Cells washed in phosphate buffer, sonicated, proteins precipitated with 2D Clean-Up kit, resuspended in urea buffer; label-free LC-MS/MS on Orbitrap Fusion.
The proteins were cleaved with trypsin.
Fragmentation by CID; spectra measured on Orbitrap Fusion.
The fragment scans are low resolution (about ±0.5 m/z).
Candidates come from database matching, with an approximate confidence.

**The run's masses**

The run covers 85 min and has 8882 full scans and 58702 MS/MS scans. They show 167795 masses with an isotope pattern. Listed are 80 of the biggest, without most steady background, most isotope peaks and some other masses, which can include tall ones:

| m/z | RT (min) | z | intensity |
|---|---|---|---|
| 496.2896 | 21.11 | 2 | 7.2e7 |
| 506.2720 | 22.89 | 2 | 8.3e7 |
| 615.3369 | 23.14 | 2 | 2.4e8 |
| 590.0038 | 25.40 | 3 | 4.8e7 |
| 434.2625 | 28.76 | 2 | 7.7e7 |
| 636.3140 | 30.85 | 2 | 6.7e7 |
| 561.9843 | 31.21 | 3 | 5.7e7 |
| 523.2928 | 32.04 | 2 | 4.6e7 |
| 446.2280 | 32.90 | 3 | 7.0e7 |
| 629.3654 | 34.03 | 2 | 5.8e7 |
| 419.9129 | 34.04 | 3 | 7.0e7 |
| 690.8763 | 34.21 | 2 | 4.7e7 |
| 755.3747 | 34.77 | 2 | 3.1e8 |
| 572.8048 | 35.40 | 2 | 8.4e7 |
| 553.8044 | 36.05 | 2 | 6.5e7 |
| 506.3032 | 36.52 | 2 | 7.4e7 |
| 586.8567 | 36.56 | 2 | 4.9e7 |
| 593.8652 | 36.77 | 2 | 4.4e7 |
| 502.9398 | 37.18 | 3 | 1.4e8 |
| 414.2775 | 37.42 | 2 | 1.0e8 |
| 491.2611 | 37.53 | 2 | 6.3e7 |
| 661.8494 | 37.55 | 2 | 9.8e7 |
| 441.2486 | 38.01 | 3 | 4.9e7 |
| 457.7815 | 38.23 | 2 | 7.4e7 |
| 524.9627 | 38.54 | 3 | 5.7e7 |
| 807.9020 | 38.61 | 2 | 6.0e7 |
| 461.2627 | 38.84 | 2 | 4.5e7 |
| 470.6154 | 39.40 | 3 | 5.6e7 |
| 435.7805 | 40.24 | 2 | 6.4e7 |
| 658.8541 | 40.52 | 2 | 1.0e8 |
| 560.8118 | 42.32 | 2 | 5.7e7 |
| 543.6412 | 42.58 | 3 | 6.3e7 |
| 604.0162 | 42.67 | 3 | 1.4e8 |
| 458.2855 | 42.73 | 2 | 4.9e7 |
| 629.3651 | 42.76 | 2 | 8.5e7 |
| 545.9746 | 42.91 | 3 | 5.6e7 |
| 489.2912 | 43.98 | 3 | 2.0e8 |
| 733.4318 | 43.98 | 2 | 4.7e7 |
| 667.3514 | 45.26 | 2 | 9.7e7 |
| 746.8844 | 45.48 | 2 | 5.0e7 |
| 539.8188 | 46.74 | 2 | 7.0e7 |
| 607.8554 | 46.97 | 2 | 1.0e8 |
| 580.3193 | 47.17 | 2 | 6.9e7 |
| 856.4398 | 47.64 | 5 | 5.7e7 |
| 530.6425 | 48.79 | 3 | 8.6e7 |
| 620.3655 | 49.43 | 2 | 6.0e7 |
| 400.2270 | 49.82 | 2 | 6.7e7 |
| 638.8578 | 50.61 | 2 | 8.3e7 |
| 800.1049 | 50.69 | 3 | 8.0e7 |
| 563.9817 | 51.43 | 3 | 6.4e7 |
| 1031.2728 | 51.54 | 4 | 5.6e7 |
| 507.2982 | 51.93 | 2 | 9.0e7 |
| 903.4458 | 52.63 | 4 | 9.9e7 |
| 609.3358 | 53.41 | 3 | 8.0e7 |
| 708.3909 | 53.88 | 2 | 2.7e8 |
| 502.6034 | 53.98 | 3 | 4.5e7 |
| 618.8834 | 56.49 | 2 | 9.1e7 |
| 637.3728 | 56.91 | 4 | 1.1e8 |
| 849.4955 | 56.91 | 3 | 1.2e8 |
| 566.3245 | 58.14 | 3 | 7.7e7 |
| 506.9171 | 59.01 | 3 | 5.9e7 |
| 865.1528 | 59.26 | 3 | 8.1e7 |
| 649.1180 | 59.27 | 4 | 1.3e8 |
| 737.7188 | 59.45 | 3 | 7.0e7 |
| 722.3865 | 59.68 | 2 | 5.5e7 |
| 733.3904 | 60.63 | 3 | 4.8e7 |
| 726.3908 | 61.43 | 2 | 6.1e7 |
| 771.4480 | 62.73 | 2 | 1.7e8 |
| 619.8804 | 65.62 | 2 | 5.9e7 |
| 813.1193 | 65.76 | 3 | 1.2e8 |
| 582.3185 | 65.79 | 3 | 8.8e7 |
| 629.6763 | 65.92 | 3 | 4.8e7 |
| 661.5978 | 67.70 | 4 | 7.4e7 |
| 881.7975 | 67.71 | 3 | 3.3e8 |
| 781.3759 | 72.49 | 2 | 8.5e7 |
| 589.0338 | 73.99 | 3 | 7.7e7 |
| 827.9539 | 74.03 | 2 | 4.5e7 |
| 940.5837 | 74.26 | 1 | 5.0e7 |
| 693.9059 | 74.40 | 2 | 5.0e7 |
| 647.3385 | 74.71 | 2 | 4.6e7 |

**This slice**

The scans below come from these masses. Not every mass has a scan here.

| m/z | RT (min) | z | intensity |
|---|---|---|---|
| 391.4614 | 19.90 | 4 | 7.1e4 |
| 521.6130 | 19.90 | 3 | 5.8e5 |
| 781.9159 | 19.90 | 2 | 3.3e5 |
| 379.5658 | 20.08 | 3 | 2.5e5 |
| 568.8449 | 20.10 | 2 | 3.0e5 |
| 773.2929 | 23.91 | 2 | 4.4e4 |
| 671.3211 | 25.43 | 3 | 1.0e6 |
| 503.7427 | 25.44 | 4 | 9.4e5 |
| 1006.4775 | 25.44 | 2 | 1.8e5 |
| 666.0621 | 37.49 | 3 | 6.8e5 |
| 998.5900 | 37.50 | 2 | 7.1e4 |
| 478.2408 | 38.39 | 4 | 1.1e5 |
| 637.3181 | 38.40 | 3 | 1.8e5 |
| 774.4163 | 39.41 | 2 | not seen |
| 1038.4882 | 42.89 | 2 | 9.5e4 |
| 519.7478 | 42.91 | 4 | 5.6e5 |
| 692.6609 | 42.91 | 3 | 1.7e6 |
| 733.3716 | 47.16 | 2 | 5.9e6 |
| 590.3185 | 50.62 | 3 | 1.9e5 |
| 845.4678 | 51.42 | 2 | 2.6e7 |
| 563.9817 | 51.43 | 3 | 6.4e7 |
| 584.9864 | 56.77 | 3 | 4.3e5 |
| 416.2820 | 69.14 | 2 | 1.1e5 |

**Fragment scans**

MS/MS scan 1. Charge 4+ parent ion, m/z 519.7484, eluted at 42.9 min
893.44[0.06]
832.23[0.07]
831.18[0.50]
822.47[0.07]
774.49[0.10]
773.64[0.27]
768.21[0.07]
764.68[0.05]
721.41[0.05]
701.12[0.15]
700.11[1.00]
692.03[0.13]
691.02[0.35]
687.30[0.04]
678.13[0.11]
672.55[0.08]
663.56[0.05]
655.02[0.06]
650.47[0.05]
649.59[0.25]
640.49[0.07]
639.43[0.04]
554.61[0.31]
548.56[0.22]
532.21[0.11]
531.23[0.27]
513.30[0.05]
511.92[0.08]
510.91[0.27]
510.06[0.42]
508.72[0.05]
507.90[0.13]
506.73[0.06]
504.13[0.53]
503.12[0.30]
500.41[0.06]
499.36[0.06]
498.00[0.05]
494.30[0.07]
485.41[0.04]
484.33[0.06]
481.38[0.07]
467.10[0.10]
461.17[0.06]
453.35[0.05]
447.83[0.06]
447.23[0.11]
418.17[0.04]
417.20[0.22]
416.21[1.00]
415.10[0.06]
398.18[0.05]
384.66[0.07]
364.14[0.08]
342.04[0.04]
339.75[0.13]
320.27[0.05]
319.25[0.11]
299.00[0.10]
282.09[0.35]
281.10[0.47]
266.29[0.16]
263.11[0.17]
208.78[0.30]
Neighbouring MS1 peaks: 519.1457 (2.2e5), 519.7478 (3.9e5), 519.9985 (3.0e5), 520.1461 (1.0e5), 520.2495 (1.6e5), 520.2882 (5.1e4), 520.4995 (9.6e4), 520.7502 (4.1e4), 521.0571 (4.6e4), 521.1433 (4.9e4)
Leading candidate: HSVEGEEPREFTFDPSGR, probability 0.99
Interpreted peaks:
893.44[0.06] [unknown]
832.23[0.07] [unknown]
831.18[0.50] [b14++]
822.47[0.07] [unknown]
774.49[0.10] [unknown]
773.64[0.27] [b13++]
768.21[0.07] [b7+]
764.68[0.05] [unknown]
721.41[0.05] [unknown]
701.12[0.15] [unknown]
700.11[1.00] [b12++]
692.03[0.13] [unknown]
691.02[0.35] [b12-H2O++]
687.30[0.04] [unknown]
678.13[0.11] [y6+]
672.55[0.08] [unknown]
663.56[0.05] [unknown]
655.02[0.06] [y11++]
650.47[0.05] [unknown]
649.59[0.25] [b11++]
640.49[0.07] [unknown]
639.43[0.04] [b6+]
554.61[0.31] [b14+++]
548.56[0.22] [unknown]
532.21[0.11] [y5+ 13C]
531.23[0.27] [y5+]
513.30[0.05] [y5-H2O+]
511.92[0.08] [unknown]
510.91[0.27] [unknown]
510.06[0.42] [b5+]
508.72[0.05] [unknown]
507.90[0.13] [unknown]
506.73[0.06] [unknown]
504.13[0.53] [unknown]
503.12[0.30] [unknown]
500.41[0.06] [unknown]
499.36[0.06] [unknown]
498.00[0.05] [unknown]
494.30[0.07] [unknown]
485.41[0.04] [unknown]
484.33[0.06] [unknown]
481.38[0.07] [unknown]
467.10[0.10] [b12+++]
461.17[0.06] [unknown]
453.35[0.05] [b4+]
447.83[0.06] [unknown]
447.23[0.11] [unknown]
418.17[0.04] [unknown]
417.20[0.22] [y4+ 13C]
416.21[1.00] [y4+]
415.10[0.06] [unknown]
398.18[0.05] [y4-H2O+]
384.66[0.07] [unknown]
364.14[0.08] [unknown]
342.04[0.04] [unknown]
339.75[0.13] [y6++]
320.27[0.05] [unknown]
319.25[0.11] [y3+]
299.00[0.10] [unknown]
282.09[0.35] [unknown]
281.10[0.47] [unknown]
266.29[0.16] [y5++]
263.11[0.17] [unknown]
208.78[0.30] [y4++]

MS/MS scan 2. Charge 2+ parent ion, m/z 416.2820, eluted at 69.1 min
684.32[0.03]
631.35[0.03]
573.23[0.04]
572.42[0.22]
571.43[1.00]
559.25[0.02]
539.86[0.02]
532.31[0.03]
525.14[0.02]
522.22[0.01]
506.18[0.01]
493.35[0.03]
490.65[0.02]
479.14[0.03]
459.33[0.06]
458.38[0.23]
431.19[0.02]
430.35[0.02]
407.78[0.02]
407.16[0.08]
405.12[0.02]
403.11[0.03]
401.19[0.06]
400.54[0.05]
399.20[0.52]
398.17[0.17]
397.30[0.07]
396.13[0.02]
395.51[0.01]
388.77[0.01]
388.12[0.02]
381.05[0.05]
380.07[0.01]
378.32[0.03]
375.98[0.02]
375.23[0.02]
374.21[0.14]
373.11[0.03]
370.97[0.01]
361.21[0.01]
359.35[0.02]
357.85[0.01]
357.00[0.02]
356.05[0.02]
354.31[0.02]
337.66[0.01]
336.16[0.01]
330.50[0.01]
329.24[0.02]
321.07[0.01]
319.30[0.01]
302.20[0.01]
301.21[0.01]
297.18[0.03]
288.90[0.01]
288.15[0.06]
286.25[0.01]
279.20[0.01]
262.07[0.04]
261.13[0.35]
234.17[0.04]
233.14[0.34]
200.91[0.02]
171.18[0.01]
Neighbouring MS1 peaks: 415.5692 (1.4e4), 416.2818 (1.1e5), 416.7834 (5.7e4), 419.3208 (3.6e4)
Leading candidate: FLLGILR, probability 0.75; alternatively anything else, probability 0.25
Interpreted peaks:
684.32[0.03] [unknown]
631.35[0.03] [unknown]
573.23[0.04] [unknown]
572.42[0.22] [y5+ 13C]
571.43[1.00] [y5+]
559.25[0.02] [unknown]
539.86[0.02] [unknown]
532.31[0.03] [unknown]
525.14[0.02] [unknown]
522.22[0.01] [unknown]
506.18[0.01] [unknown]
493.35[0.03] [unknown]
490.65[0.02] [unknown]
479.14[0.03] [unknown]
459.33[0.06] [y4+ 13C]
458.38[0.23] [y4+]
431.19[0.02] [unknown]
430.35[0.02] [unknown]
407.78[0.02] [unknown]
407.16[0.08] [unknown]
405.12[0.02] [unknown]
403.11[0.03] [unknown]
401.19[0.06] [y3+]
400.54[0.05] [unknown]
399.20[0.52] [unknown]
398.17[0.17] [unknown]
397.30[0.07] [unknown]
396.13[0.02] [unknown]
395.51[0.01] [unknown]
388.77[0.01] [unknown]
388.12[0.02] [unknown]
381.05[0.05] [unknown]
380.07[0.01] [unknown]
378.32[0.03] [unknown]
375.98[0.02] [unknown]
375.23[0.02] [b3+ 13C]
374.21[0.14] [b3+]
373.11[0.03] [unknown]
370.97[0.01] [unknown]
361.21[0.01] [unknown]
359.35[0.02] [unknown]
357.85[0.01] [unknown]
357.00[0.02] [unknown]
356.05[0.02] [unknown]
354.31[0.02] [unknown]
337.66[0.01] [unknown]
336.16[0.01] [unknown]
330.50[0.01] [unknown]
329.24[0.02] [unknown]
321.07[0.01] [unknown]
319.30[0.01] [unknown]
302.20[0.01] [unknown]
301.21[0.01] [unknown]
297.18[0.03] [unknown]
288.90[0.01] [unknown]
288.15[0.06] [y2+]
286.25[0.01] [unknown]
279.20[0.01] [unknown]
262.07[0.04] [unknown]
261.13[0.35] [b2+]
234.17[0.04] [unknown]
233.14[0.34] [a2+]
200.91[0.02] [unknown]
171.18[0.01] [unknown]

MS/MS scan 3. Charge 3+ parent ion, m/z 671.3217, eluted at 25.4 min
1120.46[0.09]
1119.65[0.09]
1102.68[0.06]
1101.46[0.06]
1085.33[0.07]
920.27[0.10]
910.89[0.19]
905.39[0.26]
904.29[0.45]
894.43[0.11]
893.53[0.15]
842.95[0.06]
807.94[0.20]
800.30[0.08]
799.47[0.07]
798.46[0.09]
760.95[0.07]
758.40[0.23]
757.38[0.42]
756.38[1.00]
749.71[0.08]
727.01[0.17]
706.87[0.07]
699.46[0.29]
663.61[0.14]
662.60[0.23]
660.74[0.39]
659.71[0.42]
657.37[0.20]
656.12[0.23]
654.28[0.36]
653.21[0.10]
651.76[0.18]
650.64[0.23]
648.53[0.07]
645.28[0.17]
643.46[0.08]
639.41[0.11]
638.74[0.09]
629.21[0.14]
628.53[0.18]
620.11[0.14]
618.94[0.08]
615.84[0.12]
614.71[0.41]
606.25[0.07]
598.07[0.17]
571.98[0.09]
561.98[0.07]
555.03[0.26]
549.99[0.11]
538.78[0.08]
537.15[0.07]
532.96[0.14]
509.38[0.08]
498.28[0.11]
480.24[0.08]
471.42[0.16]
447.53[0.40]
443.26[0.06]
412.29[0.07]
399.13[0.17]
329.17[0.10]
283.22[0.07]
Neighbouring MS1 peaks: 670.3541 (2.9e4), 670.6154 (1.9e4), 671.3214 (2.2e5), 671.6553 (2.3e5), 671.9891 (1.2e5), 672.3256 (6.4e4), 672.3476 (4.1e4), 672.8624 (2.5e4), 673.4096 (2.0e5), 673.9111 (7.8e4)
Leading candidate: WNFRGQDNTHGNSVSHR, probability 0.90
Interpreted peaks:
1120.46[0.09] [unknown]
1119.65[0.09] [b9+]
1102.68[0.06] [unknown]
1101.46[0.06] [b9-H2O+]
1085.33[0.07] [unknown]
920.27[0.10] [unknown]
910.89[0.19] [unknown]
905.39[0.26] [b7+ 13C]
904.29[0.45] [b7+]
894.43[0.11] [y8+ 13C]
893.53[0.15] [y8+]
842.95[0.06] [unknown]
807.94[0.20] [unknown]
800.30[0.08] [unknown]
799.47[0.07] [unknown]
798.46[0.09] [b14-H2O++]
760.95[0.07] [unknown]
758.40[0.23] [unknown]
757.38[0.42] [y7+ 13C]
756.38[1.00] [y7+]
749.71[0.08] [unknown]
727.01[0.17] [unknown]
706.87[0.07] [unknown]
699.46[0.29] [y6+]
663.61[0.14] [unknown]
662.60[0.23] [unknown]
660.74[0.39] [unknown]
659.71[0.42] [unknown]
657.37[0.20] [b11++]
656.12[0.23] [unknown]
654.28[0.36] [unknown]
653.21[0.10] [unknown]
651.76[0.18] [unknown]
650.64[0.23] [unknown]
648.53[0.07] [unknown]
645.28[0.17] [unknown]
643.46[0.08] [unknown]
639.41[0.11] [unknown]
638.74[0.09] [unknown]
629.21[0.14] [b10++]
628.53[0.18] [unknown]
620.11[0.14] [unknown]
618.94[0.08] [unknown]
615.84[0.12] [unknown]
614.71[0.41] [unknown]
606.25[0.07] [unknown]
598.07[0.17] [unknown]
571.98[0.09] [unknown]
561.98[0.07] [unknown]
555.03[0.26] [y10++]
549.99[0.11] [unknown]
538.78[0.08] [b14+++]
537.15[0.07] [unknown]
532.96[0.14] [unknown]
509.38[0.08] [unknown]
498.28[0.11] [y4+]
480.24[0.08] [y4-H2O+]
471.42[0.16] [unknown]
447.53[0.40] [y8++]
443.26[0.06] [unknown]
412.29[0.07] [unknown]
399.13[0.17] [y3+]
329.17[0.10] [unknown]
283.22[0.07] [b2-H2O+]

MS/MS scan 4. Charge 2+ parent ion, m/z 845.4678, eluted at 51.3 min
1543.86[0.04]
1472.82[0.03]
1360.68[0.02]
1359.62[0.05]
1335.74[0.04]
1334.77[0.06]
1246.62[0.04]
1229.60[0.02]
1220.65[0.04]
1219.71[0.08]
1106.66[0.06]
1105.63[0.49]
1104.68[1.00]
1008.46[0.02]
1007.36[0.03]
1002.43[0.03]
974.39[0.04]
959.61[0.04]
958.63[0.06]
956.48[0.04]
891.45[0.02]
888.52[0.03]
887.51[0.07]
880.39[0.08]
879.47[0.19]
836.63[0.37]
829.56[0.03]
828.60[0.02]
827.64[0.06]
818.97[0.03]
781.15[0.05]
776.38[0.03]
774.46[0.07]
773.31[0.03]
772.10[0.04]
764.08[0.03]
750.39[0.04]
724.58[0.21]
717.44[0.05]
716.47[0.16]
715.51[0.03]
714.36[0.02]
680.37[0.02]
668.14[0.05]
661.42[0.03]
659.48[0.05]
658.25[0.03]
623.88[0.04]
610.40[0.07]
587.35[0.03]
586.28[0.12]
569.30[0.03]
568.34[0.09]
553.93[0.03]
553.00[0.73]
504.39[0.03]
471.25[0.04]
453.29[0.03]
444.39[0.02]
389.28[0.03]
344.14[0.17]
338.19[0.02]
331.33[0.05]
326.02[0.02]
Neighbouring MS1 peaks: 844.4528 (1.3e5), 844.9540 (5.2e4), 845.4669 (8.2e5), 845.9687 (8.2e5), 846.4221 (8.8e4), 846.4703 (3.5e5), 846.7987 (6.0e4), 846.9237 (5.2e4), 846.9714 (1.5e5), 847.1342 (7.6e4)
Leading candidate: EILDDPKYGSQILAK, probability 0.99
Interpreted peaks:
1543.86[0.04] [unknown]
1472.82[0.03] [b13+]
1360.68[0.02] [b12+ 13C]
1359.62[0.05] [b12+]
1335.74[0.04] [y12+ 13C]
1334.77[0.06] [y12+]
1246.62[0.04] [b11+]
1229.60[0.02] [b11-NH3+]
1220.65[0.04] [y11+ 13C]
1219.71[0.08] [y11+]
1106.66[0.06] [unknown]
1105.63[0.49] [y10+ 13C]
1104.68[1.00] [y10+]
1008.46[0.02] [unknown]
1007.36[0.03] [unknown]
1002.43[0.03] [unknown]
974.39[0.04] [b8+]
959.61[0.04] [unknown]
958.63[0.06] [unknown]
956.48[0.04] [b8-H2O+]
891.45[0.02] [unknown]
888.52[0.03] [unknown]
887.51[0.07] [unknown]
880.39[0.08] [y8+ 13C]
879.47[0.19] [y8+]
836.63[0.37] [parent-H2O++]
829.56[0.03] [unknown]
828.60[0.02] [unknown]
827.64[0.06] [unknown]
818.97[0.03] [unknown]
781.15[0.05] [y14++]
776.38[0.03] [unknown]
774.46[0.07] [unknown]
773.31[0.03] [unknown]
772.10[0.04] [unknown]
764.08[0.03] [unknown]
750.39[0.04] [unknown]
724.58[0.21] [y13++]
717.44[0.05] [y7+ 13C]
716.47[0.16] [y7+]
715.51[0.03] [unknown]
714.36[0.02] [unknown]
680.37[0.02] [unknown]
668.14[0.05] [unknown]
661.42[0.03] [unknown]
659.48[0.05] [y6+]
658.25[0.03] [unknown]
623.88[0.04] [unknown]
610.40[0.07] [y11++]
587.35[0.03] [b5+ 13C]
586.28[0.12] [b5+]
569.30[0.03] [unknown]
568.34[0.09] [b5-H2O+]
553.93[0.03] [unknown]
553.00[0.73] [y10++]
504.39[0.03] [y9++]
471.25[0.04] [b4+]
453.29[0.03] [b4-H2O+]
444.39[0.02] [y4+]
389.28[0.03] [unknown]
344.14[0.17] [unknown]
338.19[0.02] [b3-H2O+]
331.33[0.05] [y3+]
326.02[0.02] [unknown]

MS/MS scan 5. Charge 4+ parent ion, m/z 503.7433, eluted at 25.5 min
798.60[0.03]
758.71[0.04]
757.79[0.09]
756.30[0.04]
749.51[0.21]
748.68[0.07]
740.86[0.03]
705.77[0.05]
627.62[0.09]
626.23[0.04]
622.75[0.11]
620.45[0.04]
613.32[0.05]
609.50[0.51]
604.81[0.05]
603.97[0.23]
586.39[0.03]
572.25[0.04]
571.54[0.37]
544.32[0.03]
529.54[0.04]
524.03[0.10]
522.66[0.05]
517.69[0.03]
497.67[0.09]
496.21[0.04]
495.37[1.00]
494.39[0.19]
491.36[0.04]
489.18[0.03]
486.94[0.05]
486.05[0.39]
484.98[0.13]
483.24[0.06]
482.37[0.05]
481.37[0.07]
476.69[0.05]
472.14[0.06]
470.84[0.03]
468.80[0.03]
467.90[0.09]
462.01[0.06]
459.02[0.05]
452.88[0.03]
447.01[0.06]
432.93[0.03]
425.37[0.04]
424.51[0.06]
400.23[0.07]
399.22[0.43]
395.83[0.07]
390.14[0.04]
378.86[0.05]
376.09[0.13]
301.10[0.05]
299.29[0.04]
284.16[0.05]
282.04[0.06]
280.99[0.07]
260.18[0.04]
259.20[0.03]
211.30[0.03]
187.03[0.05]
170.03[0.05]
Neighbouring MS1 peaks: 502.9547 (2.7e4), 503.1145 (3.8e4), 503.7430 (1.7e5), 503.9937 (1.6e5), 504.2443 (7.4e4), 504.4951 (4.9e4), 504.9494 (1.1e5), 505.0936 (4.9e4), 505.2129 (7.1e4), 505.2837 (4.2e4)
Leading candidate: WNFRGQDNTHGNSVSHR, probability 0.99
Interpreted peaks:
798.60[0.03] [unknown]
758.71[0.04] [unknown]
757.79[0.09] [b13++]
756.30[0.04] [y7+]
749.51[0.21] [unknown]
748.68[0.07] [unknown]
740.86[0.03] [unknown]
705.77[0.05] [unknown]
627.62[0.09] [unknown]
626.23[0.04] [unknown]
622.75[0.11] [unknown]
620.45[0.04] [unknown]
613.32[0.05] [unknown]
609.50[0.51] [y16+++]
604.81[0.05] [unknown]
603.97[0.23] [unknown]
586.39[0.03] [unknown]
572.25[0.04] [unknown]
571.54[0.37] [y15+++]
544.32[0.03] [unknown]
529.54[0.04] [unknown]
524.03[0.10] [unknown]
522.66[0.05] [unknown]
517.69[0.03] [unknown]
497.67[0.09] [y9++]
496.21[0.04] [unknown]
495.37[1.00] [unknown]
494.39[0.19] [unknown]
491.36[0.04] [unknown]
489.18[0.03] [unknown]
486.94[0.05] [unknown]
486.05[0.39] [unknown]
484.98[0.13] [unknown]
483.24[0.06] [unknown]
482.37[0.05] [unknown]
481.37[0.07] [unknown]
476.69[0.05] [unknown]
472.14[0.06] [unknown]
470.84[0.03] [unknown]
468.80[0.03] [unknown]
467.90[0.09] [unknown]
462.01[0.06] [unknown]
459.02[0.05] [unknown]
452.88[0.03] [unknown]
447.01[0.06] [unknown]
432.93[0.03] [unknown]
425.37[0.04] [unknown]
424.51[0.06] [unknown]
400.23[0.07] [y3+ 13C]
399.22[0.43] [y3+]
395.83[0.07] [unknown]
390.14[0.04] [unknown]
378.86[0.05] [unknown]
376.09[0.13] [unknown]
301.10[0.05] [b2+]
299.29[0.04] [unknown]
284.16[0.05] [unknown]
282.04[0.06] [unknown]
280.99[0.07] [unknown]
260.18[0.04] [unknown]
259.20[0.03] [unknown]
211.30[0.03] [unknown]
187.03[0.05] [unknown]
170.03[0.05] [unknown]

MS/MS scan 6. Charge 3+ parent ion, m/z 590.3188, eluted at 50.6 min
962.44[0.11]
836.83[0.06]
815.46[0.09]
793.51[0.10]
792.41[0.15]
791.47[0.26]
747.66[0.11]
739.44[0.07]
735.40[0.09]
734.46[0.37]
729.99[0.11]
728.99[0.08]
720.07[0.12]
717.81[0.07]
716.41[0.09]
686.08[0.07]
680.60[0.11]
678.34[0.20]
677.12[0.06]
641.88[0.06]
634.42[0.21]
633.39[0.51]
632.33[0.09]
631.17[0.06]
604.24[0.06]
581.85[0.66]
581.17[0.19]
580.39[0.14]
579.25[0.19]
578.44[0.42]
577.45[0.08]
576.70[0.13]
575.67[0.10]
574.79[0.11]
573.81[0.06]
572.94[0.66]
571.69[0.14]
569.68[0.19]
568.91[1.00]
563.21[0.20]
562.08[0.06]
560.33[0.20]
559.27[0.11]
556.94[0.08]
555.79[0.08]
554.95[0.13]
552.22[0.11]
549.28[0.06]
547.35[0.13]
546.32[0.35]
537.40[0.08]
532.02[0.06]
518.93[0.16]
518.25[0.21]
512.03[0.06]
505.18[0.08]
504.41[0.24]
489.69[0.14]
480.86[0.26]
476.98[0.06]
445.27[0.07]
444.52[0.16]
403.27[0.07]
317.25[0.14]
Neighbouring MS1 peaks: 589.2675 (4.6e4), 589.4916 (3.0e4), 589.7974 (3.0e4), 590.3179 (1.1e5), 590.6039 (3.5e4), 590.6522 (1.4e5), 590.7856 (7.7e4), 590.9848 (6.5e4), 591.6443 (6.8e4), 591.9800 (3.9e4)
Leading candidate: LANHQLNPFTPLM(ox)TR, probability 0.99
Interpreted peaks:
962.44[0.11] [unknown]
836.83[0.06] [unknown]
815.46[0.09] [unknown]
793.51[0.10] [unknown]
792.41[0.15] [b7+ 13C]
791.47[0.26] [b7+]
747.66[0.11] [b13++]
739.44[0.07] [unknown]
735.40[0.09] [y6+ 13C]
734.46[0.37] [y6+]
729.99[0.11] [unknown]
728.99[0.08] [unknown]
720.07[0.12] [unknown]
717.81[0.07] [unknown]
716.41[0.09] [y6-H2O+]
686.08[0.07] [unknown]
680.60[0.11] [unknown]
678.34[0.20] [unknown]
677.12[0.06] [unknown]
641.88[0.06] [unknown]
634.42[0.21] [y5+ 13C]
633.39[0.51] [y5+]
632.33[0.09] [unknown]
631.17[0.06] [unknown]
604.24[0.06] [unknown]
581.85[0.66] [unknown]
581.17[0.19] [unknown]
580.39[0.14] [unknown]
579.25[0.19] [unknown]
578.44[0.42] [unknown]
577.45[0.08] [unknown]
576.70[0.13] [unknown]
575.67[0.10] [unknown]
574.79[0.11] [unknown]
573.81[0.06] [unknown]
572.94[0.66] [unknown]
571.69[0.14] [unknown]
569.68[0.19] [unknown]
568.91[1.00] [b10++]
563.21[0.20] [unknown]
562.08[0.06] [unknown]
560.33[0.20] [unknown]
559.27[0.11] [unknown]
556.94[0.08] [unknown]
555.79[0.08] [unknown]
554.95[0.13] [unknown]
552.22[0.11] [unknown]
549.28[0.06] [unknown]
547.35[0.13] [unknown]
546.32[0.35] [b5-H2O+ or y9++]
537.40[0.08] [unknown]
532.02[0.06] [unknown]
518.93[0.16] [unknown]
518.25[0.21] [b9++ or y4-H2O+]
512.03[0.06] [unknown]
505.18[0.08] [unknown]
504.41[0.24] [unknown]
489.69[0.14] [y8++]
480.86[0.26] [unknown]
476.98[0.06] [unknown]
445.27[0.07] [unknown]
444.52[0.16] [unknown]
403.27[0.07] [unknown]
317.25[0.14] [y5++]

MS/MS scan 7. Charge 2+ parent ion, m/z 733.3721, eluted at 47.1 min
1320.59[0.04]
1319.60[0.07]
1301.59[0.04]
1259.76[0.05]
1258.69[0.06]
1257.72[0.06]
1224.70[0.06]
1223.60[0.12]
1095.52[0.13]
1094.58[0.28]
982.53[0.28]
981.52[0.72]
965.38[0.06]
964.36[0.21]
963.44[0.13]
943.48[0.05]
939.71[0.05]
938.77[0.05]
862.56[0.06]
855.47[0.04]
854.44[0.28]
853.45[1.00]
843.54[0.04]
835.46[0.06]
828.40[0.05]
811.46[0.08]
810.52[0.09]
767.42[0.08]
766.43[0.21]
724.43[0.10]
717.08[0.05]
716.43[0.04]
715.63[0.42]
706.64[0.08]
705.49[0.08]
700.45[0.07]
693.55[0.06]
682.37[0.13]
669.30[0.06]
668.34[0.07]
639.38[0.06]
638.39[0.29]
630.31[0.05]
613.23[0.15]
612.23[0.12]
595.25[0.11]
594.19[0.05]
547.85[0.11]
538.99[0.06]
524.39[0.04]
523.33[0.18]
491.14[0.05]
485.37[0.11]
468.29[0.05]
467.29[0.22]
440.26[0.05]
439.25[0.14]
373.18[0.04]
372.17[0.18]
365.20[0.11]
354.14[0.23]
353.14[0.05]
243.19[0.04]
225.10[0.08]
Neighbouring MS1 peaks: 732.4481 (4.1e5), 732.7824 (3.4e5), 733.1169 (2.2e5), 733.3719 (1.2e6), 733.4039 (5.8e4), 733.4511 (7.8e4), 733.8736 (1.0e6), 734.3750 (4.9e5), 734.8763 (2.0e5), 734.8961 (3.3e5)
Leading candidate: no peptide assigned

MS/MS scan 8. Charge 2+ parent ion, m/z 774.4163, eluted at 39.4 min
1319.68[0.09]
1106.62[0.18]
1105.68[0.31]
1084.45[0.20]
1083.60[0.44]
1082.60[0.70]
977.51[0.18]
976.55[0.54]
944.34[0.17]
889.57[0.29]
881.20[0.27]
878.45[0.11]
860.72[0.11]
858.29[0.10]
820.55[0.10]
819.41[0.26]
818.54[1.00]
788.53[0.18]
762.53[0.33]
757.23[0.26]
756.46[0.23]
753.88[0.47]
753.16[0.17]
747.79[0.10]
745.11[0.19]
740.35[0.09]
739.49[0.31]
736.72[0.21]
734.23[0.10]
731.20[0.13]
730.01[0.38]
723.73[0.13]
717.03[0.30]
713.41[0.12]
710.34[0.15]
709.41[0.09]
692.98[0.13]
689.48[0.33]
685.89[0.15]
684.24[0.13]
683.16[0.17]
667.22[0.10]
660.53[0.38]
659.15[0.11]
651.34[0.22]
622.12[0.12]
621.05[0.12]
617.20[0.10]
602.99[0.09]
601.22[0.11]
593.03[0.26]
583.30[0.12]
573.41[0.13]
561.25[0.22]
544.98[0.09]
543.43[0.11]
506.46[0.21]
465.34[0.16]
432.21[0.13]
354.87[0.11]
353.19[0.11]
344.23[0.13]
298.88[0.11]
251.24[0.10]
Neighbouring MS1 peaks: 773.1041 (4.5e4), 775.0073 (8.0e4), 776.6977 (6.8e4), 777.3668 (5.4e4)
Leading candidate: VEDVESAPVHALGPK, probability 0.99
Interpreted peaks:
1319.68[0.09] [y13+]
1106.62[0.18] [y11+ 13C]
1105.68[0.31] [y11+]
1084.45[0.20] [unknown]
1083.60[0.44] [unknown]
1082.60[0.70] [unknown]
977.51[0.18] [y10+ 13C]
976.55[0.54] [y10+]
944.34[0.17] [unknown]
889.57[0.29] [y9+]
881.20[0.27] [unknown]
878.45[0.11] [unknown]
860.72[0.11] [unknown]
858.29[0.10] [unknown]
820.55[0.10] [unknown]
819.41[0.26] [y8+ 13C]
818.54[1.00] [y8+]
788.53[0.18] [unknown]
762.53[0.33] [unknown]
757.23[0.26] [unknown]
756.46[0.23] [unknown]
753.88[0.47] [unknown]
753.16[0.17] [unknown]
747.79[0.10] [unknown]
745.11[0.19] [unknown]
740.35[0.09] [unknown]
739.49[0.31] [unknown]
736.72[0.21] [unknown]
734.23[0.10] [unknown]
731.20[0.13] [unknown]
730.01[0.38] [unknown]
723.73[0.13] [unknown]
717.03[0.30] [unknown]
713.41[0.12] [unknown]
710.34[0.15] [unknown]
709.41[0.09] [unknown]
692.98[0.13] [unknown]
689.48[0.33] [unknown]
685.89[0.15] [unknown]
684.24[0.13] [unknown]
683.16[0.17] [unknown]
667.22[0.10] [unknown]
660.53[0.38] [y13++]
659.15[0.11] [unknown]
651.34[0.22] [unknown]
622.12[0.12] [unknown]
621.05[0.12] [unknown]
617.20[0.10] [unknown]
602.99[0.09] [y12++]
601.22[0.11] [unknown]
593.03[0.26] [unknown]
583.30[0.12] [unknown]
573.41[0.13] [unknown]
561.25[0.22] [unknown]
544.98[0.09] [unknown]
543.43[0.11] [unknown]
506.46[0.21] [unknown]
465.34[0.16] [unknown]
432.21[0.13] [unknown]
354.87[0.11] [unknown]
353.19[0.11] [unknown]
344.23[0.13] [b3+]
298.88[0.11] [unknown]
251.24[0.10] [unknown]

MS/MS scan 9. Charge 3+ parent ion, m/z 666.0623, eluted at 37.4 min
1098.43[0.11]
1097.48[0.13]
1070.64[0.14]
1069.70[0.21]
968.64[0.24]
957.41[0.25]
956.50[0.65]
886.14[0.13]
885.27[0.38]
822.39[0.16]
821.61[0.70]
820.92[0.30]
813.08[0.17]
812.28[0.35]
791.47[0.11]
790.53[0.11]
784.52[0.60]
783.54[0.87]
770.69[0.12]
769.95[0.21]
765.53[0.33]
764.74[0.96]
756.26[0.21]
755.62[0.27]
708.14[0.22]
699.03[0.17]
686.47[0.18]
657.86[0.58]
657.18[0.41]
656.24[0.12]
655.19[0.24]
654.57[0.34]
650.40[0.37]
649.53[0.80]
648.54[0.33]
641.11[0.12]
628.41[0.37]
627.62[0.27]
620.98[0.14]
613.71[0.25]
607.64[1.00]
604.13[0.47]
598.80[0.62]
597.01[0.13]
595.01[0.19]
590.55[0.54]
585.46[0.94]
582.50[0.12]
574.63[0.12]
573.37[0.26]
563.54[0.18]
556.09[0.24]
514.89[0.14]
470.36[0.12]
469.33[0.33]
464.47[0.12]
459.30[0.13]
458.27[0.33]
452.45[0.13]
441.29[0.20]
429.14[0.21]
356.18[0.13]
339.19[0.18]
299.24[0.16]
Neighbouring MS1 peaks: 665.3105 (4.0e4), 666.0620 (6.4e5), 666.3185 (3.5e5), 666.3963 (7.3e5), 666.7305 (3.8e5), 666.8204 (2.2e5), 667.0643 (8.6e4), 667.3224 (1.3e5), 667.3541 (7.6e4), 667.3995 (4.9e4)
Leading candidate: LNKILAHHTGQPIDVIAR, probability 0.99
Interpreted peaks:
1098.43[0.11] [unknown]
1097.48[0.13] [unknown]
1070.64[0.14] [y10+ 13C]
1069.70[0.21] [y10+]
968.64[0.24] [y9+]
957.41[0.25] [unknown]
956.50[0.65] [unknown]
886.14[0.13] [unknown]
885.27[0.38] [y16++]
822.39[0.16] [unknown]
821.61[0.70] [unknown]
820.92[0.30] [y15++]
813.08[0.17] [unknown]
812.28[0.35] [unknown]
791.47[0.11] [unknown]
790.53[0.11] [b7+]
784.52[0.60] [unknown]
783.54[0.87] [y7+]
770.69[0.12] [unknown]
769.95[0.21] [b14++]
765.53[0.33] [unknown]
764.74[0.96] [y14++]
756.26[0.21] [unknown]
755.62[0.27] [unknown]
708.14[0.22] [y13++]
699.03[0.17] [unknown]
686.47[0.18] [y6+]
657.86[0.58] [unknown]
657.18[0.41] [unknown]
656.24[0.12] [unknown]
655.19[0.24] [unknown]
654.57[0.34] [unknown]
650.40[0.37] [unknown]
649.53[0.80] [unknown]
648.54[0.33] [unknown]
641.11[0.12] [unknown]
628.41[0.37] [y17+++]
627.62[0.27] [unknown]
620.98[0.14] [unknown]
613.71[0.25] [unknown]
607.64[1.00] [b11++]
604.13[0.47] [y11++]
598.80[0.62] [unknown]
597.01[0.13] [unknown]
595.01[0.19] [unknown]
590.55[0.54] [y16+++]
585.46[0.94] [unknown]
582.50[0.12] [b5+]
574.63[0.12] [unknown]
573.37[0.26] [y5+]
563.54[0.18] [unknown]
556.09[0.24] [unknown]
514.89[0.14] [b9++]
470.36[0.12] [b4+ 13C]
469.33[0.33] [b4+]
464.47[0.12] [b8++]
459.30[0.13] [y4+ 13C]
458.27[0.33] [y4+]
452.45[0.13] [unknown]
441.29[0.20] [y4-NH3+ or a4+]
429.14[0.21] [unknown]
356.18[0.13] [b3+]
339.19[0.18] [b3-NH3+]
299.24[0.16] [unknown]

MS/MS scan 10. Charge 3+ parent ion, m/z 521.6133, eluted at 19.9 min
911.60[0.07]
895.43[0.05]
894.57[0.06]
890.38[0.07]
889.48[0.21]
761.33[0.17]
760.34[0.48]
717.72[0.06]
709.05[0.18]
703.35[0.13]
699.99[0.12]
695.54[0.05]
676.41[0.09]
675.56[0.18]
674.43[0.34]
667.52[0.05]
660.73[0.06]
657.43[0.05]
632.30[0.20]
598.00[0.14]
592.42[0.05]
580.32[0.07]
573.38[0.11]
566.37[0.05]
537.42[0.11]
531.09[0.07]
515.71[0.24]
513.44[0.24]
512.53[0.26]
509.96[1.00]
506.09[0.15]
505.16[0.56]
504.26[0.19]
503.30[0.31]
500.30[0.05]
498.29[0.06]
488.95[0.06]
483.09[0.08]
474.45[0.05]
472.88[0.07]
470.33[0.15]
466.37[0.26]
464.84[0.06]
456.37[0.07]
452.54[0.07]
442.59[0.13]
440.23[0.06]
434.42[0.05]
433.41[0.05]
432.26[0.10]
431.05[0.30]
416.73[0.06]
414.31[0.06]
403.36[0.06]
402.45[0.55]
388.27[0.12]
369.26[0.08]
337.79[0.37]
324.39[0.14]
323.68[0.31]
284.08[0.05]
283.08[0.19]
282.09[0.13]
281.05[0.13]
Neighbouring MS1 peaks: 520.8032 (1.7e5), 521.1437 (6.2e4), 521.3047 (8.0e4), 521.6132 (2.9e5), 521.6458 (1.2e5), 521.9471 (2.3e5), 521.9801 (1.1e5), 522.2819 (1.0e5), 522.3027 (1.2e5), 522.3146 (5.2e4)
Leading candidate: VLRPAHEGAEAQER, probability 0.99
Interpreted peaks:
911.60[0.07] [unknown]
895.43[0.05] [unknown]
894.57[0.06] [unknown]
890.38[0.07] [y8+ 13C]
889.48[0.21] [y8+]
761.33[0.17] [y7+ 13C]
760.34[0.48] [y7+]
717.72[0.06] [unknown]
709.05[0.18] [unknown]
703.35[0.13] [y6+]
699.99[0.12] [unknown]
695.54[0.05] [unknown]
676.41[0.09] [unknown]
675.56[0.18] [b6+ 13C]
674.43[0.34] [b6+]
667.52[0.05] [unknown]
660.73[0.06] [unknown]
657.43[0.05] [b6-NH3+]
632.30[0.20] [y5+]
598.00[0.14] [y11++]
592.42[0.05] [unknown]
580.32[0.07] [unknown]
573.38[0.11] [unknown]
566.37[0.05] [b11++]
537.42[0.11] [b5+]
531.09[0.07] [unknown]
515.71[0.24] [parent-H2O+++]
513.44[0.24] [unknown]
512.53[0.26] [unknown]
509.96[1.00] [unknown]
506.09[0.15] [unknown]
505.16[0.56] [unknown]
504.26[0.19] [unknown]
503.30[0.31] [y4+]
500.30[0.05] [unknown]
498.29[0.06] [unknown]
488.95[0.06] [unknown]
483.09[0.08] [unknown]
474.45[0.05] [unknown]
472.88[0.07] [unknown]
470.33[0.15] [unknown]
466.37[0.26] [b4+]
464.84[0.06] [unknown]
456.37[0.07] [unknown]
452.54[0.07] [unknown]
442.59[0.13] [unknown]
440.23[0.06] [unknown]
434.42[0.05] [unknown]
433.41[0.05] [unknown]
432.26[0.10] [y3+]
431.05[0.30] [b8++]
416.73[0.06] [unknown]
414.31[0.06] [y3-H2O+]
403.36[0.06] [unknown]
402.45[0.55] [b7++]
388.27[0.12] [unknown]
369.26[0.08] [b3+]
337.79[0.37] [b6++]
324.39[0.14] [unknown]
323.68[0.31] [unknown]
284.08[0.05] [unknown]
283.08[0.19] [unknown]
282.09[0.13] [unknown]
281.05[0.13] [unknown]

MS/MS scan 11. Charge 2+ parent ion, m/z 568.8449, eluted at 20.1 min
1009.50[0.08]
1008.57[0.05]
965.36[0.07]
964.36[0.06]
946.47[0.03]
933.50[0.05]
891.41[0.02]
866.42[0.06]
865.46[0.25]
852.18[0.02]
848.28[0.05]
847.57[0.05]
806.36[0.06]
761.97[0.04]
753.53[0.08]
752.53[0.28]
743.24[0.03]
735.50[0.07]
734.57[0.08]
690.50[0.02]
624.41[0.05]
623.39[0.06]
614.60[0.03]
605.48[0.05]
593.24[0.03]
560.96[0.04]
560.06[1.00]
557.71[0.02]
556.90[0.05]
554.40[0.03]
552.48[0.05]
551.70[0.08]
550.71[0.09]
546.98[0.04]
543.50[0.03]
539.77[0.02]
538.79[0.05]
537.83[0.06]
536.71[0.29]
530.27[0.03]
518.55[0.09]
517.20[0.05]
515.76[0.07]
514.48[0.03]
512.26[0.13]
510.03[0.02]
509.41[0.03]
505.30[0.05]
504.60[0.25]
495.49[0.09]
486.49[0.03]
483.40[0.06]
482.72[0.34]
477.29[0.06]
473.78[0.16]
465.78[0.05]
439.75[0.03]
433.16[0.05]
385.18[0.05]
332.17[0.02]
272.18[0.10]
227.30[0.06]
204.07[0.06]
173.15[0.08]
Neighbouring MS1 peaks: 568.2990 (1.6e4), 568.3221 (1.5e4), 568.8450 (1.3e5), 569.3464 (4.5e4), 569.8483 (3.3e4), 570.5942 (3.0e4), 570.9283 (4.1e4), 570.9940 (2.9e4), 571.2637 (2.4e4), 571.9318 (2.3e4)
Leading candidate: TAVIEKYKGK, probability 0.99
Interpreted peaks:
1009.50[0.08] [unknown]
1008.57[0.05] [unknown]
965.36[0.07] [unknown]
964.36[0.06] [unknown]
946.47[0.03] [unknown]
933.50[0.05] [b8+]
891.41[0.02] [unknown]
866.42[0.06] [y7+ 13C]
865.46[0.25] [y7+]
852.18[0.02] [unknown]
848.28[0.05] [unknown]
847.57[0.05] [y7-H2O+]
806.36[0.06] [unknown]
761.97[0.04] [unknown]
753.53[0.08] [y6+ 13C]
752.53[0.28] [y6+]
743.24[0.03] [unknown]
735.50[0.07] [unknown]
734.57[0.08] [y6-H2O+]
690.50[0.02] [unknown]
624.41[0.05] [unknown]
623.39[0.06] [y5+]
614.60[0.03] [unknown]
605.48[0.05] [unknown]
593.24[0.03] [unknown]
560.96[0.04] [unknown]
560.06[1.00] [parent-H2O++]
557.71[0.02] [unknown]
556.90[0.05] [unknown]
554.40[0.03] [unknown]
552.48[0.05] [unknown]
551.70[0.08] [unknown]
550.71[0.09] [unknown]
546.98[0.04] [unknown]
543.50[0.03] [unknown]
539.77[0.02] [unknown]
538.79[0.05] [unknown]
537.83[0.06] [unknown]
536.71[0.29] [unknown]
530.27[0.03] [unknown]
518.55[0.09] [y9++]
517.20[0.05] [unknown]
515.76[0.07] [unknown]
514.48[0.03] [b5+]
512.26[0.13] [unknown]
510.03[0.02] [unknown]
509.41[0.03] [unknown]
505.30[0.05] [unknown]
504.60[0.25] [unknown]
495.49[0.09] [y4+]
486.49[0.03] [unknown]
483.40[0.06] [unknown]
482.72[0.34] [y8++]
477.29[0.06] [y4-H2O+]
473.78[0.16] [y8-H2O++]
465.78[0.05] [unknown]
439.75[0.03] [unknown]
433.16[0.05] [unknown]
385.18[0.05] [b4+]
332.17[0.02] [y3+]
272.18[0.10] [b3+]
227.30[0.06] [unknown]
204.07[0.06] [y2+]
173.15[0.08] [b2+]

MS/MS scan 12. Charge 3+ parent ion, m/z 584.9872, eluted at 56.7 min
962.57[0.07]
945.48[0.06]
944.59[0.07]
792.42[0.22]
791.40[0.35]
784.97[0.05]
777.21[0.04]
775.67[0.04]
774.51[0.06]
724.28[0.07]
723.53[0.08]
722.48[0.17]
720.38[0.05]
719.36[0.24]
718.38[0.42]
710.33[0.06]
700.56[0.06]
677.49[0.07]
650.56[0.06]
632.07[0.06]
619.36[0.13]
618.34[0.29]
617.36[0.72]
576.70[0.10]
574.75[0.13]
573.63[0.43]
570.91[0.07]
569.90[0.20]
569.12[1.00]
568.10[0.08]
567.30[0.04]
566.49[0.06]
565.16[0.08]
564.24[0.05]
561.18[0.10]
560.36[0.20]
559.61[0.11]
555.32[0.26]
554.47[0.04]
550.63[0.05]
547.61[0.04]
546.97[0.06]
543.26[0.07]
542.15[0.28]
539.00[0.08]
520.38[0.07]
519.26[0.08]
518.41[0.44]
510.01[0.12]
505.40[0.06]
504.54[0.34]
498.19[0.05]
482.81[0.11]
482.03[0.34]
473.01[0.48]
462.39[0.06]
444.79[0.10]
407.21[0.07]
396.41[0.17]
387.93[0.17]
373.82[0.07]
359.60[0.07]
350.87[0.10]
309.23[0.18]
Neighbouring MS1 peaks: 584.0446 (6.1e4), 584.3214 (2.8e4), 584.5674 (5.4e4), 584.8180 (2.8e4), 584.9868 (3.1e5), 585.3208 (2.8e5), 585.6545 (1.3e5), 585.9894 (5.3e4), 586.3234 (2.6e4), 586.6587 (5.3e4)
Relative to scan 6, the neutral mass is about 15.99 Da lighter. The peaks in common include that scan's b7+ and b10++. Shifted by that mass, divided by the ion's charge: scan 6's y5+ to 617.36, y5++ to 309.23, y6+ to 718.38, y8++ to 482.03.
Leading candidate: LANHQLNPFTPLMTR, probability 0.99
Interpreted peaks:
962.57[0.07] [y8+]
945.48[0.06] [unknown]
944.59[0.07] [unknown]
792.42[0.22] [b7+ 13C]
791.40[0.35] [b7+]
784.97[0.05] [y13++]
777.21[0.04] [unknown]
775.67[0.04] [unknown]
774.51[0.06] [unknown]
724.28[0.07] [unknown]
723.53[0.08] [unknown]
722.48[0.17] [unknown]
720.38[0.05] [unknown]
719.36[0.24] [y6+ 13C]
718.38[0.42] [y6+]
710.33[0.06] [unknown]
700.56[0.06] [unknown]
677.49[0.07] [b6+]
650.56[0.06] [unknown]
632.07[0.06] [unknown]
619.36[0.13] [unknown]
618.34[0.29] [y5+ 13C]
617.36[0.72] [y5+]
576.70[0.10] [unknown]
574.75[0.13] [unknown]
573.63[0.43] [unknown]
570.91[0.07] [unknown]
569.90[0.20] [unknown]
569.12[1.00] [b10++]
568.10[0.08] [unknown]
567.30[0.04] [unknown]
566.49[0.06] [unknown]
565.16[0.08] [unknown]
564.24[0.05] [b5+]
561.18[0.10] [unknown]
560.36[0.20] [unknown]
559.61[0.11] [unknown]
555.32[0.26] [unknown]
554.47[0.04] [unknown]
550.63[0.05] [unknown]
547.61[0.04] [unknown]
546.97[0.06] [unknown]
543.26[0.07] [unknown]
542.15[0.28] [unknown]
539.00[0.08] [y9++]
520.38[0.07] [unknown]
519.26[0.08] [unknown]
518.41[0.44] [b9++]
510.01[0.12] [unknown]
505.40[0.06] [unknown]
504.54[0.34] [unknown]
498.19[0.05] [unknown]
482.81[0.11] [unknown]
482.03[0.34] [y8++]
473.01[0.48] [unknown]
462.39[0.06] [unknown]
444.79[0.10] [b8++]
407.21[0.07] [y3+]
396.41[0.17] [b7++]
387.93[0.17] [unknown]
373.82[0.07] [unknown]
359.60[0.07] [unknown]
350.87[0.10] [unknown]
309.23[0.18] [y5++]

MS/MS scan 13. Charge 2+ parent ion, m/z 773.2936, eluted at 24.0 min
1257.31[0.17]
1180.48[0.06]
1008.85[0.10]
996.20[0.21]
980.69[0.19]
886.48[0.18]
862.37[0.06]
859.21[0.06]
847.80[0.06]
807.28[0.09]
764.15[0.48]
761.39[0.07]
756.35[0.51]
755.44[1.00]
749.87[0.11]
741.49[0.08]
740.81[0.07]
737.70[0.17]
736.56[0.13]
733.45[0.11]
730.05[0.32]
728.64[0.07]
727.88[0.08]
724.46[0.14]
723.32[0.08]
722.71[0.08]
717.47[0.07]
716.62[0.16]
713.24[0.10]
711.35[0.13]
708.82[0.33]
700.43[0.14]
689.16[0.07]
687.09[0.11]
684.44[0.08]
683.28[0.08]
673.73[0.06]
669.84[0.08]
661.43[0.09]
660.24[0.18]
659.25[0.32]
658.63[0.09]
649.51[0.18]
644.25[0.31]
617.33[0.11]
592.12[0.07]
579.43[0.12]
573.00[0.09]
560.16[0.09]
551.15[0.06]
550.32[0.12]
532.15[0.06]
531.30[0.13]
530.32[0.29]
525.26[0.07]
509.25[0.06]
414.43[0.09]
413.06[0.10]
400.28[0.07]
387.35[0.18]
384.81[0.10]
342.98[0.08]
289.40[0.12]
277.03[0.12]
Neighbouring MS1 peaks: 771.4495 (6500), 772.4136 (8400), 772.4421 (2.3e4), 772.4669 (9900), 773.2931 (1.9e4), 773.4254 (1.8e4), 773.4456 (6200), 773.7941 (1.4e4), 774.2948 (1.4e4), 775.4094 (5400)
Leading candidate: C(cam)GAEDQYGDNC(cam)EK, probability 0.50; alternatively anything else, probability 0.50
Interpreted peaks:
1257.31[0.17] [y10+]
1180.48[0.06] [unknown]
1008.85[0.10] [unknown]
996.20[0.21] [b9+]
980.69[0.19] [unknown]
886.48[0.18] [unknown]
862.37[0.06] [unknown]
859.21[0.06] [unknown]
847.80[0.06] [unknown]
807.28[0.09] [b7-NH3+]
764.15[0.48] [parent-H2O++]
761.39[0.07] [unknown]
756.35[0.51] [unknown]
755.44[1.00] [unknown]
749.87[0.11] [unknown]
741.49[0.08] [unknown]
740.81[0.07] [unknown]
737.70[0.17] [unknown]
736.56[0.13] [unknown]
733.45[0.11] [unknown]
730.05[0.32] [unknown]
728.64[0.07] [unknown]
727.88[0.08] [unknown]
724.46[0.14] [unknown]
723.32[0.08] [unknown]
722.71[0.08] [unknown]
717.47[0.07] [unknown]
716.62[0.16] [unknown]
713.24[0.10] [unknown]
711.35[0.13] [unknown]
708.82[0.33] [unknown]
700.43[0.14] [unknown]
689.16[0.07] [unknown]
687.09[0.11] [unknown]
684.44[0.08] [unknown]
683.28[0.08] [unknown]
673.73[0.06] [unknown]
669.84[0.08] [unknown]
661.43[0.09] [unknown]
660.24[0.18] [unknown]
659.25[0.32] [unknown]
658.63[0.09] [unknown]
649.51[0.18] [unknown]
644.25[0.31] [b6-NH3+]
617.33[0.11] [unknown]
592.12[0.07] [unknown]
579.43[0.12] [unknown]
573.00[0.09] [unknown]
560.16[0.09] [unknown]
551.15[0.06] [unknown]
550.32[0.12] [y4+]
532.15[0.06] [unknown]
531.30[0.13] [unknown]
530.32[0.29] [unknown]
525.26[0.07] [unknown]
509.25[0.06] [unknown]
414.43[0.09] [unknown]
413.06[0.10] [unknown]
400.28[0.07] [b4-H2O+]
387.35[0.18] [unknown]
384.81[0.10] [unknown]
342.98[0.08] [unknown]
289.40[0.12] [unknown]
277.03[0.12] [unknown]

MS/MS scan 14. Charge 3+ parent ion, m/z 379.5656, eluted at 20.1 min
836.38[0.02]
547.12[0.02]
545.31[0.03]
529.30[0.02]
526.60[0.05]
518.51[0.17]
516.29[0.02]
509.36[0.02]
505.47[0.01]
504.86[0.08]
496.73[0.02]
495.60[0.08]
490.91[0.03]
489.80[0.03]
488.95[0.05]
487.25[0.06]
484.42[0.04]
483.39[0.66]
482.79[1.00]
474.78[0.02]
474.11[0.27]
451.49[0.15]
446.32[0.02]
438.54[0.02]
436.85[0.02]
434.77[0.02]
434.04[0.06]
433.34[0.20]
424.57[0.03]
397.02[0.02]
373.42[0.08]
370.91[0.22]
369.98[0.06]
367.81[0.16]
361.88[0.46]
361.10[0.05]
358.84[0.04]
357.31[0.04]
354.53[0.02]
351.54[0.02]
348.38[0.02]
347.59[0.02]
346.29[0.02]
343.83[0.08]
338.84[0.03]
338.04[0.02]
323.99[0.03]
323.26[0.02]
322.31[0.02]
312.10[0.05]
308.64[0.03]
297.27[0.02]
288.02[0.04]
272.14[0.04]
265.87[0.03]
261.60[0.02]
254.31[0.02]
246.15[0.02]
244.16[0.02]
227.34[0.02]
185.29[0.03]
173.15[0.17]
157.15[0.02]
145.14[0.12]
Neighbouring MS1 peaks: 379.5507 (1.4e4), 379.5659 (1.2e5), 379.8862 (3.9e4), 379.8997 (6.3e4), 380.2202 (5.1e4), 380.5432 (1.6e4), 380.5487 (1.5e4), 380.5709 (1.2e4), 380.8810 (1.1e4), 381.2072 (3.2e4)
Same neutral mass as scan 11, in a different charge state and at about the same time. The peaks in common include scan 11's b2+, b3+, y8++ and y9++.
Leading candidate: TAVIEKYKGK, probability 0.95
Interpreted peaks:
836.38[0.02] [unknown]
547.12[0.02] [unknown]
545.31[0.03] [unknown]
529.30[0.02] [unknown]
526.60[0.05] [unknown]
518.51[0.17] [y9++]
516.29[0.02] [unknown]
509.36[0.02] [unknown]
505.47[0.01] [unknown]
504.86[0.08] [unknown]
496.73[0.02] [unknown]
495.60[0.08] [unknown]
490.91[0.03] [unknown]
489.80[0.03] [unknown]
488.95[0.05] [unknown]
487.25[0.06] [unknown]
484.42[0.04] [unknown]
483.39[0.66] [unknown]
482.79[1.00] [y8++]
474.78[0.02] [unknown]
474.11[0.27] [y8-H2O++]
451.49[0.15] [unknown]
446.32[0.02] [unknown]
438.54[0.02] [unknown]
436.85[0.02] [unknown]
434.77[0.02] [unknown]
434.04[0.06] [unknown]
433.34[0.20] [y7++]
424.57[0.03] [unknown]
397.02[0.02] [unknown]
373.42[0.08] [unknown]
370.91[0.22] [unknown]
369.98[0.06] [unknown]
367.81[0.16] [y6-H2O++]
361.88[0.46] [unknown]
361.10[0.05] [unknown]
358.84[0.04] [unknown]
357.31[0.04] [unknown]
354.53[0.02] [unknown]
351.54[0.02] [unknown]
348.38[0.02] [unknown]
347.59[0.02] [unknown]
346.29[0.02] [unknown]
343.83[0.08] [unknown]
338.84[0.03] [unknown]
338.04[0.02] [unknown]
323.99[0.03] [unknown]
323.26[0.02] [unknown]
322.31[0.02] [unknown]
312.10[0.05] [unknown]
308.64[0.03] [unknown]
297.27[0.02] [unknown]
288.02[0.04] [unknown]
272.14[0.04] [b3+]
265.87[0.03] [unknown]
261.60[0.02] [unknown]
254.31[0.02] [unknown]
246.15[0.02] [unknown]
244.16[0.02] [a3+]
227.34[0.02] [unknown]
185.29[0.03] [unknown]
173.15[0.17] [b2+]
157.15[0.02] [unknown]
145.14[0.12] [a2+]

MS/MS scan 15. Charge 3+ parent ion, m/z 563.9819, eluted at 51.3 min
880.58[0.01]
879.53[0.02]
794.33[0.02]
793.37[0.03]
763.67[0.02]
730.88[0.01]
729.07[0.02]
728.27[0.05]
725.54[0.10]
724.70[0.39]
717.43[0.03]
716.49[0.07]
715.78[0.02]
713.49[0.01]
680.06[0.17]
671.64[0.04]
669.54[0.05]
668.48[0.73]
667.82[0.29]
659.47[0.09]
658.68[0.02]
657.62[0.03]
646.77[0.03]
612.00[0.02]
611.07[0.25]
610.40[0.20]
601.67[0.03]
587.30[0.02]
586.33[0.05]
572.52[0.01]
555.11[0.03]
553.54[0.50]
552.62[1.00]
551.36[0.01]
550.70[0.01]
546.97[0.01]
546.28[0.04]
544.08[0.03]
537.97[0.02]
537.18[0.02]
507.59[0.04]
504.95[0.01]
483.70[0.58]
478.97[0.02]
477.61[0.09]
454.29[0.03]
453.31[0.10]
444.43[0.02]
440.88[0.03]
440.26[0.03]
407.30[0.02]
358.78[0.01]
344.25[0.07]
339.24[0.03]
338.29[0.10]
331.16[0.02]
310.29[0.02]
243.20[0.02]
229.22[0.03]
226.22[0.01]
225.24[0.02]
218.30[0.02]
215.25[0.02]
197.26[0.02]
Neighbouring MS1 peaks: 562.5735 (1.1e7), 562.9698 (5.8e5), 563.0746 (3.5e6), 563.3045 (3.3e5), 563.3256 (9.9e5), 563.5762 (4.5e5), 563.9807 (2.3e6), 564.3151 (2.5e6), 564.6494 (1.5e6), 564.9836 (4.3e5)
Same neutral mass as scan 4, in a different charge state and at about the same time. Recurring here: that scan's b5+, y4+, y6+, y7+, y10++, y11++ and y13++.
Leading candidate: EILDDPKYGSQILAK, probability 0.99
Interpreted peaks:
880.58[0.01] [unknown]
879.53[0.02] [unknown]
794.33[0.02] [unknown]
793.37[0.03] [unknown]
763.67[0.02] [unknown]
730.88[0.01] [unknown]
729.07[0.02] [unknown]
728.27[0.05] [unknown]
725.54[0.10] [unknown]
724.70[0.39] [y13++]
717.43[0.03] [y7+ 13C]
716.49[0.07] [y7+]
715.78[0.02] [unknown]
713.49[0.01] [unknown]
680.06[0.17] [unknown]
671.64[0.04] [unknown]
669.54[0.05] [unknown]
668.48[0.73] [unknown]
667.82[0.29] [y12++]
659.47[0.09] [y6+]
658.68[0.02] [unknown]
657.62[0.03] [unknown]
646.77[0.03] [unknown]
612.00[0.02] [unknown]
611.07[0.25] [unknown]
610.40[0.20] [y11++]
601.67[0.03] [unknown]
587.30[0.02] [b5+ 13C]
586.33[0.05] [b5+]
572.52[0.01] [unknown]
555.11[0.03] [unknown]
553.54[0.50] [unknown]
552.62[1.00] [y10++]
551.36[0.01] [unknown]
550.70[0.01] [unknown]
546.97[0.01] [unknown]
546.28[0.04] [unknown]
544.08[0.03] [unknown]
537.97[0.02] [unknown]
537.18[0.02] [unknown]
507.59[0.04] [unknown]
504.95[0.01] [unknown]
483.70[0.58] [y13+++]
478.97[0.02] [unknown]
477.61[0.09] [unknown]
454.29[0.03] [b4-H2O+ 13C]
453.31[0.10] [b4-H2O+]
444.43[0.02] [y4+]
440.88[0.03] [unknown]
440.26[0.03] [unknown]
407.30[0.02] [unknown]
358.78[0.01] [unknown]
344.25[0.07] [unknown]
339.24[0.03] [unknown]
338.29[0.10] [b3-H2O+]
331.16[0.02] [unknown]
310.29[0.02] [unknown]
243.20[0.02] [unknown]
229.22[0.03] [unknown]
226.22[0.01] [unknown]
225.24[0.02] [unknown]
218.30[0.02] [unknown]
215.25[0.02] [unknown]
197.26[0.02] [unknown]

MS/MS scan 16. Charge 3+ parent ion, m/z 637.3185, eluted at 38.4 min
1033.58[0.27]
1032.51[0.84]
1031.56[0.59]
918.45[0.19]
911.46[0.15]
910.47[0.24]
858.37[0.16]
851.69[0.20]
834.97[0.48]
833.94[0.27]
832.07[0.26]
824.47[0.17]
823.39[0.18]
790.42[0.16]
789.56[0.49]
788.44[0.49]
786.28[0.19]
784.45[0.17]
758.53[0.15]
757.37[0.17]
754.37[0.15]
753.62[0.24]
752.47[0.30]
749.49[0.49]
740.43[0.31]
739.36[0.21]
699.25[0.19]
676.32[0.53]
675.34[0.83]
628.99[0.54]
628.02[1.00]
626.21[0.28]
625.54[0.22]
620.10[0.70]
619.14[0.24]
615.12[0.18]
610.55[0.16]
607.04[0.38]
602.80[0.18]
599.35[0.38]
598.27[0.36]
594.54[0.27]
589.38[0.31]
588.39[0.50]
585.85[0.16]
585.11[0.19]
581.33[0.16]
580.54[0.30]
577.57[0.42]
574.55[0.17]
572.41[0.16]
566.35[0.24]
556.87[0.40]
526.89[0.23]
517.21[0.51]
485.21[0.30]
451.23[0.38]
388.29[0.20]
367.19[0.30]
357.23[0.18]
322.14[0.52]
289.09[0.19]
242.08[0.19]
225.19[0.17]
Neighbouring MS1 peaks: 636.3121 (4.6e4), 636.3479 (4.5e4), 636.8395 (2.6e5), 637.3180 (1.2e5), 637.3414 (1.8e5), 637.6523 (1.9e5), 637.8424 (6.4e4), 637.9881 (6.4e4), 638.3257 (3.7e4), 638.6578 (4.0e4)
Leading candidate: ELGITKDDKSADADEFR, probability 0.99
Interpreted peaks:
1033.58[0.27] [unknown]
1032.51[0.84] [unknown]
1031.56[0.59] [unknown]
918.45[0.19] [unknown]
911.46[0.15] [y8+ 13C]
910.47[0.24] [y8+]
858.37[0.16] [unknown]
851.69[0.20] [unknown]
834.97[0.48] [unknown]
833.94[0.27] [unknown]
832.07[0.26] [unknown]
824.47[0.17] [unknown]
823.39[0.18] [y7+]
790.42[0.16] [unknown]
789.56[0.49] [unknown]
788.44[0.49] [unknown]
786.28[0.19] [unknown]
784.45[0.17] [unknown]
758.53[0.15] [unknown]
757.37[0.17] [b7+]
754.37[0.15] [unknown]
753.62[0.24] [unknown]
752.47[0.30] [y6+]
749.49[0.49] [y13++]
740.43[0.31] [unknown]
739.36[0.21] [b7-H2O+]
699.25[0.19] [y12++]
676.32[0.53] [unknown]
675.34[0.83] [unknown]
628.99[0.54] [unknown]
628.02[1.00] [unknown]
626.21[0.28] [unknown]
625.54[0.22] [unknown]
620.10[0.70] [unknown]
619.14[0.24] [unknown]
615.12[0.18] [unknown]
610.55[0.16] [unknown]
607.04[0.38] [unknown]
602.80[0.18] [unknown]
599.35[0.38] [unknown]
598.27[0.36] [unknown]
594.54[0.27] [y16+++]
589.38[0.31] [unknown]
588.39[0.50] [unknown]
585.85[0.16] [unknown]
585.11[0.19] [unknown]
581.33[0.16] [unknown]
580.54[0.30] [unknown]
577.57[0.42] [y10++]
574.55[0.17] [unknown]
572.41[0.16] [unknown]
566.35[0.24] [y4+]
556.87[0.40] [y15+++]
526.89[0.23] [unknown]
517.21[0.51] [unknown]
485.21[0.30] [unknown]
451.23[0.38] [y3+]
388.29[0.20] [unknown]
367.19[0.30] [unknown]
357.23[0.18] [unknown]
322.14[0.52] [y2+]
289.09[0.19] [unknown]
242.08[0.19] [unknown]
225.19[0.17] [b2-H2O+]

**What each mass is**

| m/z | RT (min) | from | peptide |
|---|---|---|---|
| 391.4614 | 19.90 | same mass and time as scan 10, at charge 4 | VLRPAHEGAEAQER |
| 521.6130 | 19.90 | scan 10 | VLRPAHEGAEAQER |
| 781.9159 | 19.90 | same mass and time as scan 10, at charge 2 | VLRPAHEGAEAQER |
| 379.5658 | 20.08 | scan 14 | TAVIEKYKGK |
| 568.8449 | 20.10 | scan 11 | TAVIEKYKGK |
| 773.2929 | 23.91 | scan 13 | C(cam)GAEDQYGDNC(cam)EK (only a guess) |
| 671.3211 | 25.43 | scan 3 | WNFRGQDNTHGNSVSHR |
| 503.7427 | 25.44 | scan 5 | WNFRGQDNTHGNSVSHR |
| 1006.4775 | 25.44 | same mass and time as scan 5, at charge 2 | WNFRGQDNTHGNSVSHR |
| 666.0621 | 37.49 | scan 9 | LNKILAHHTGQPIDVIAR |
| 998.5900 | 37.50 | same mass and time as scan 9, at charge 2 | LNKILAHHTGQPIDVIAR |
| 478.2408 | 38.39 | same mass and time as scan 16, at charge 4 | ELGITKDDKSADADEFR |
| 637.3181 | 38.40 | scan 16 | ELGITKDDKSADADEFR |
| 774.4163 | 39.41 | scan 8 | VEDVESAPVHALGPK |
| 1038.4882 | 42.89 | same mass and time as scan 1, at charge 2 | HSVEGEEPREFTFDPSGR |
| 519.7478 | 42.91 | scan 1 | HSVEGEEPREFTFDPSGR |
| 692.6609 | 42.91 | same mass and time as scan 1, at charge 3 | HSVEGEEPREFTFDPSGR |
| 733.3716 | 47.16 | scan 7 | unknown |
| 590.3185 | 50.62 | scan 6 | LANHQLNPFTPLM(ox)TR |
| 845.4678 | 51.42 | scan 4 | EILDDPKYGSQILAK |
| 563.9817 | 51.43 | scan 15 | EILDDPKYGSQILAK |
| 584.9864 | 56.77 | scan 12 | LANHQLNPFTPLMTR |
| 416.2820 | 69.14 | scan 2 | FLLGILR (uncertain) |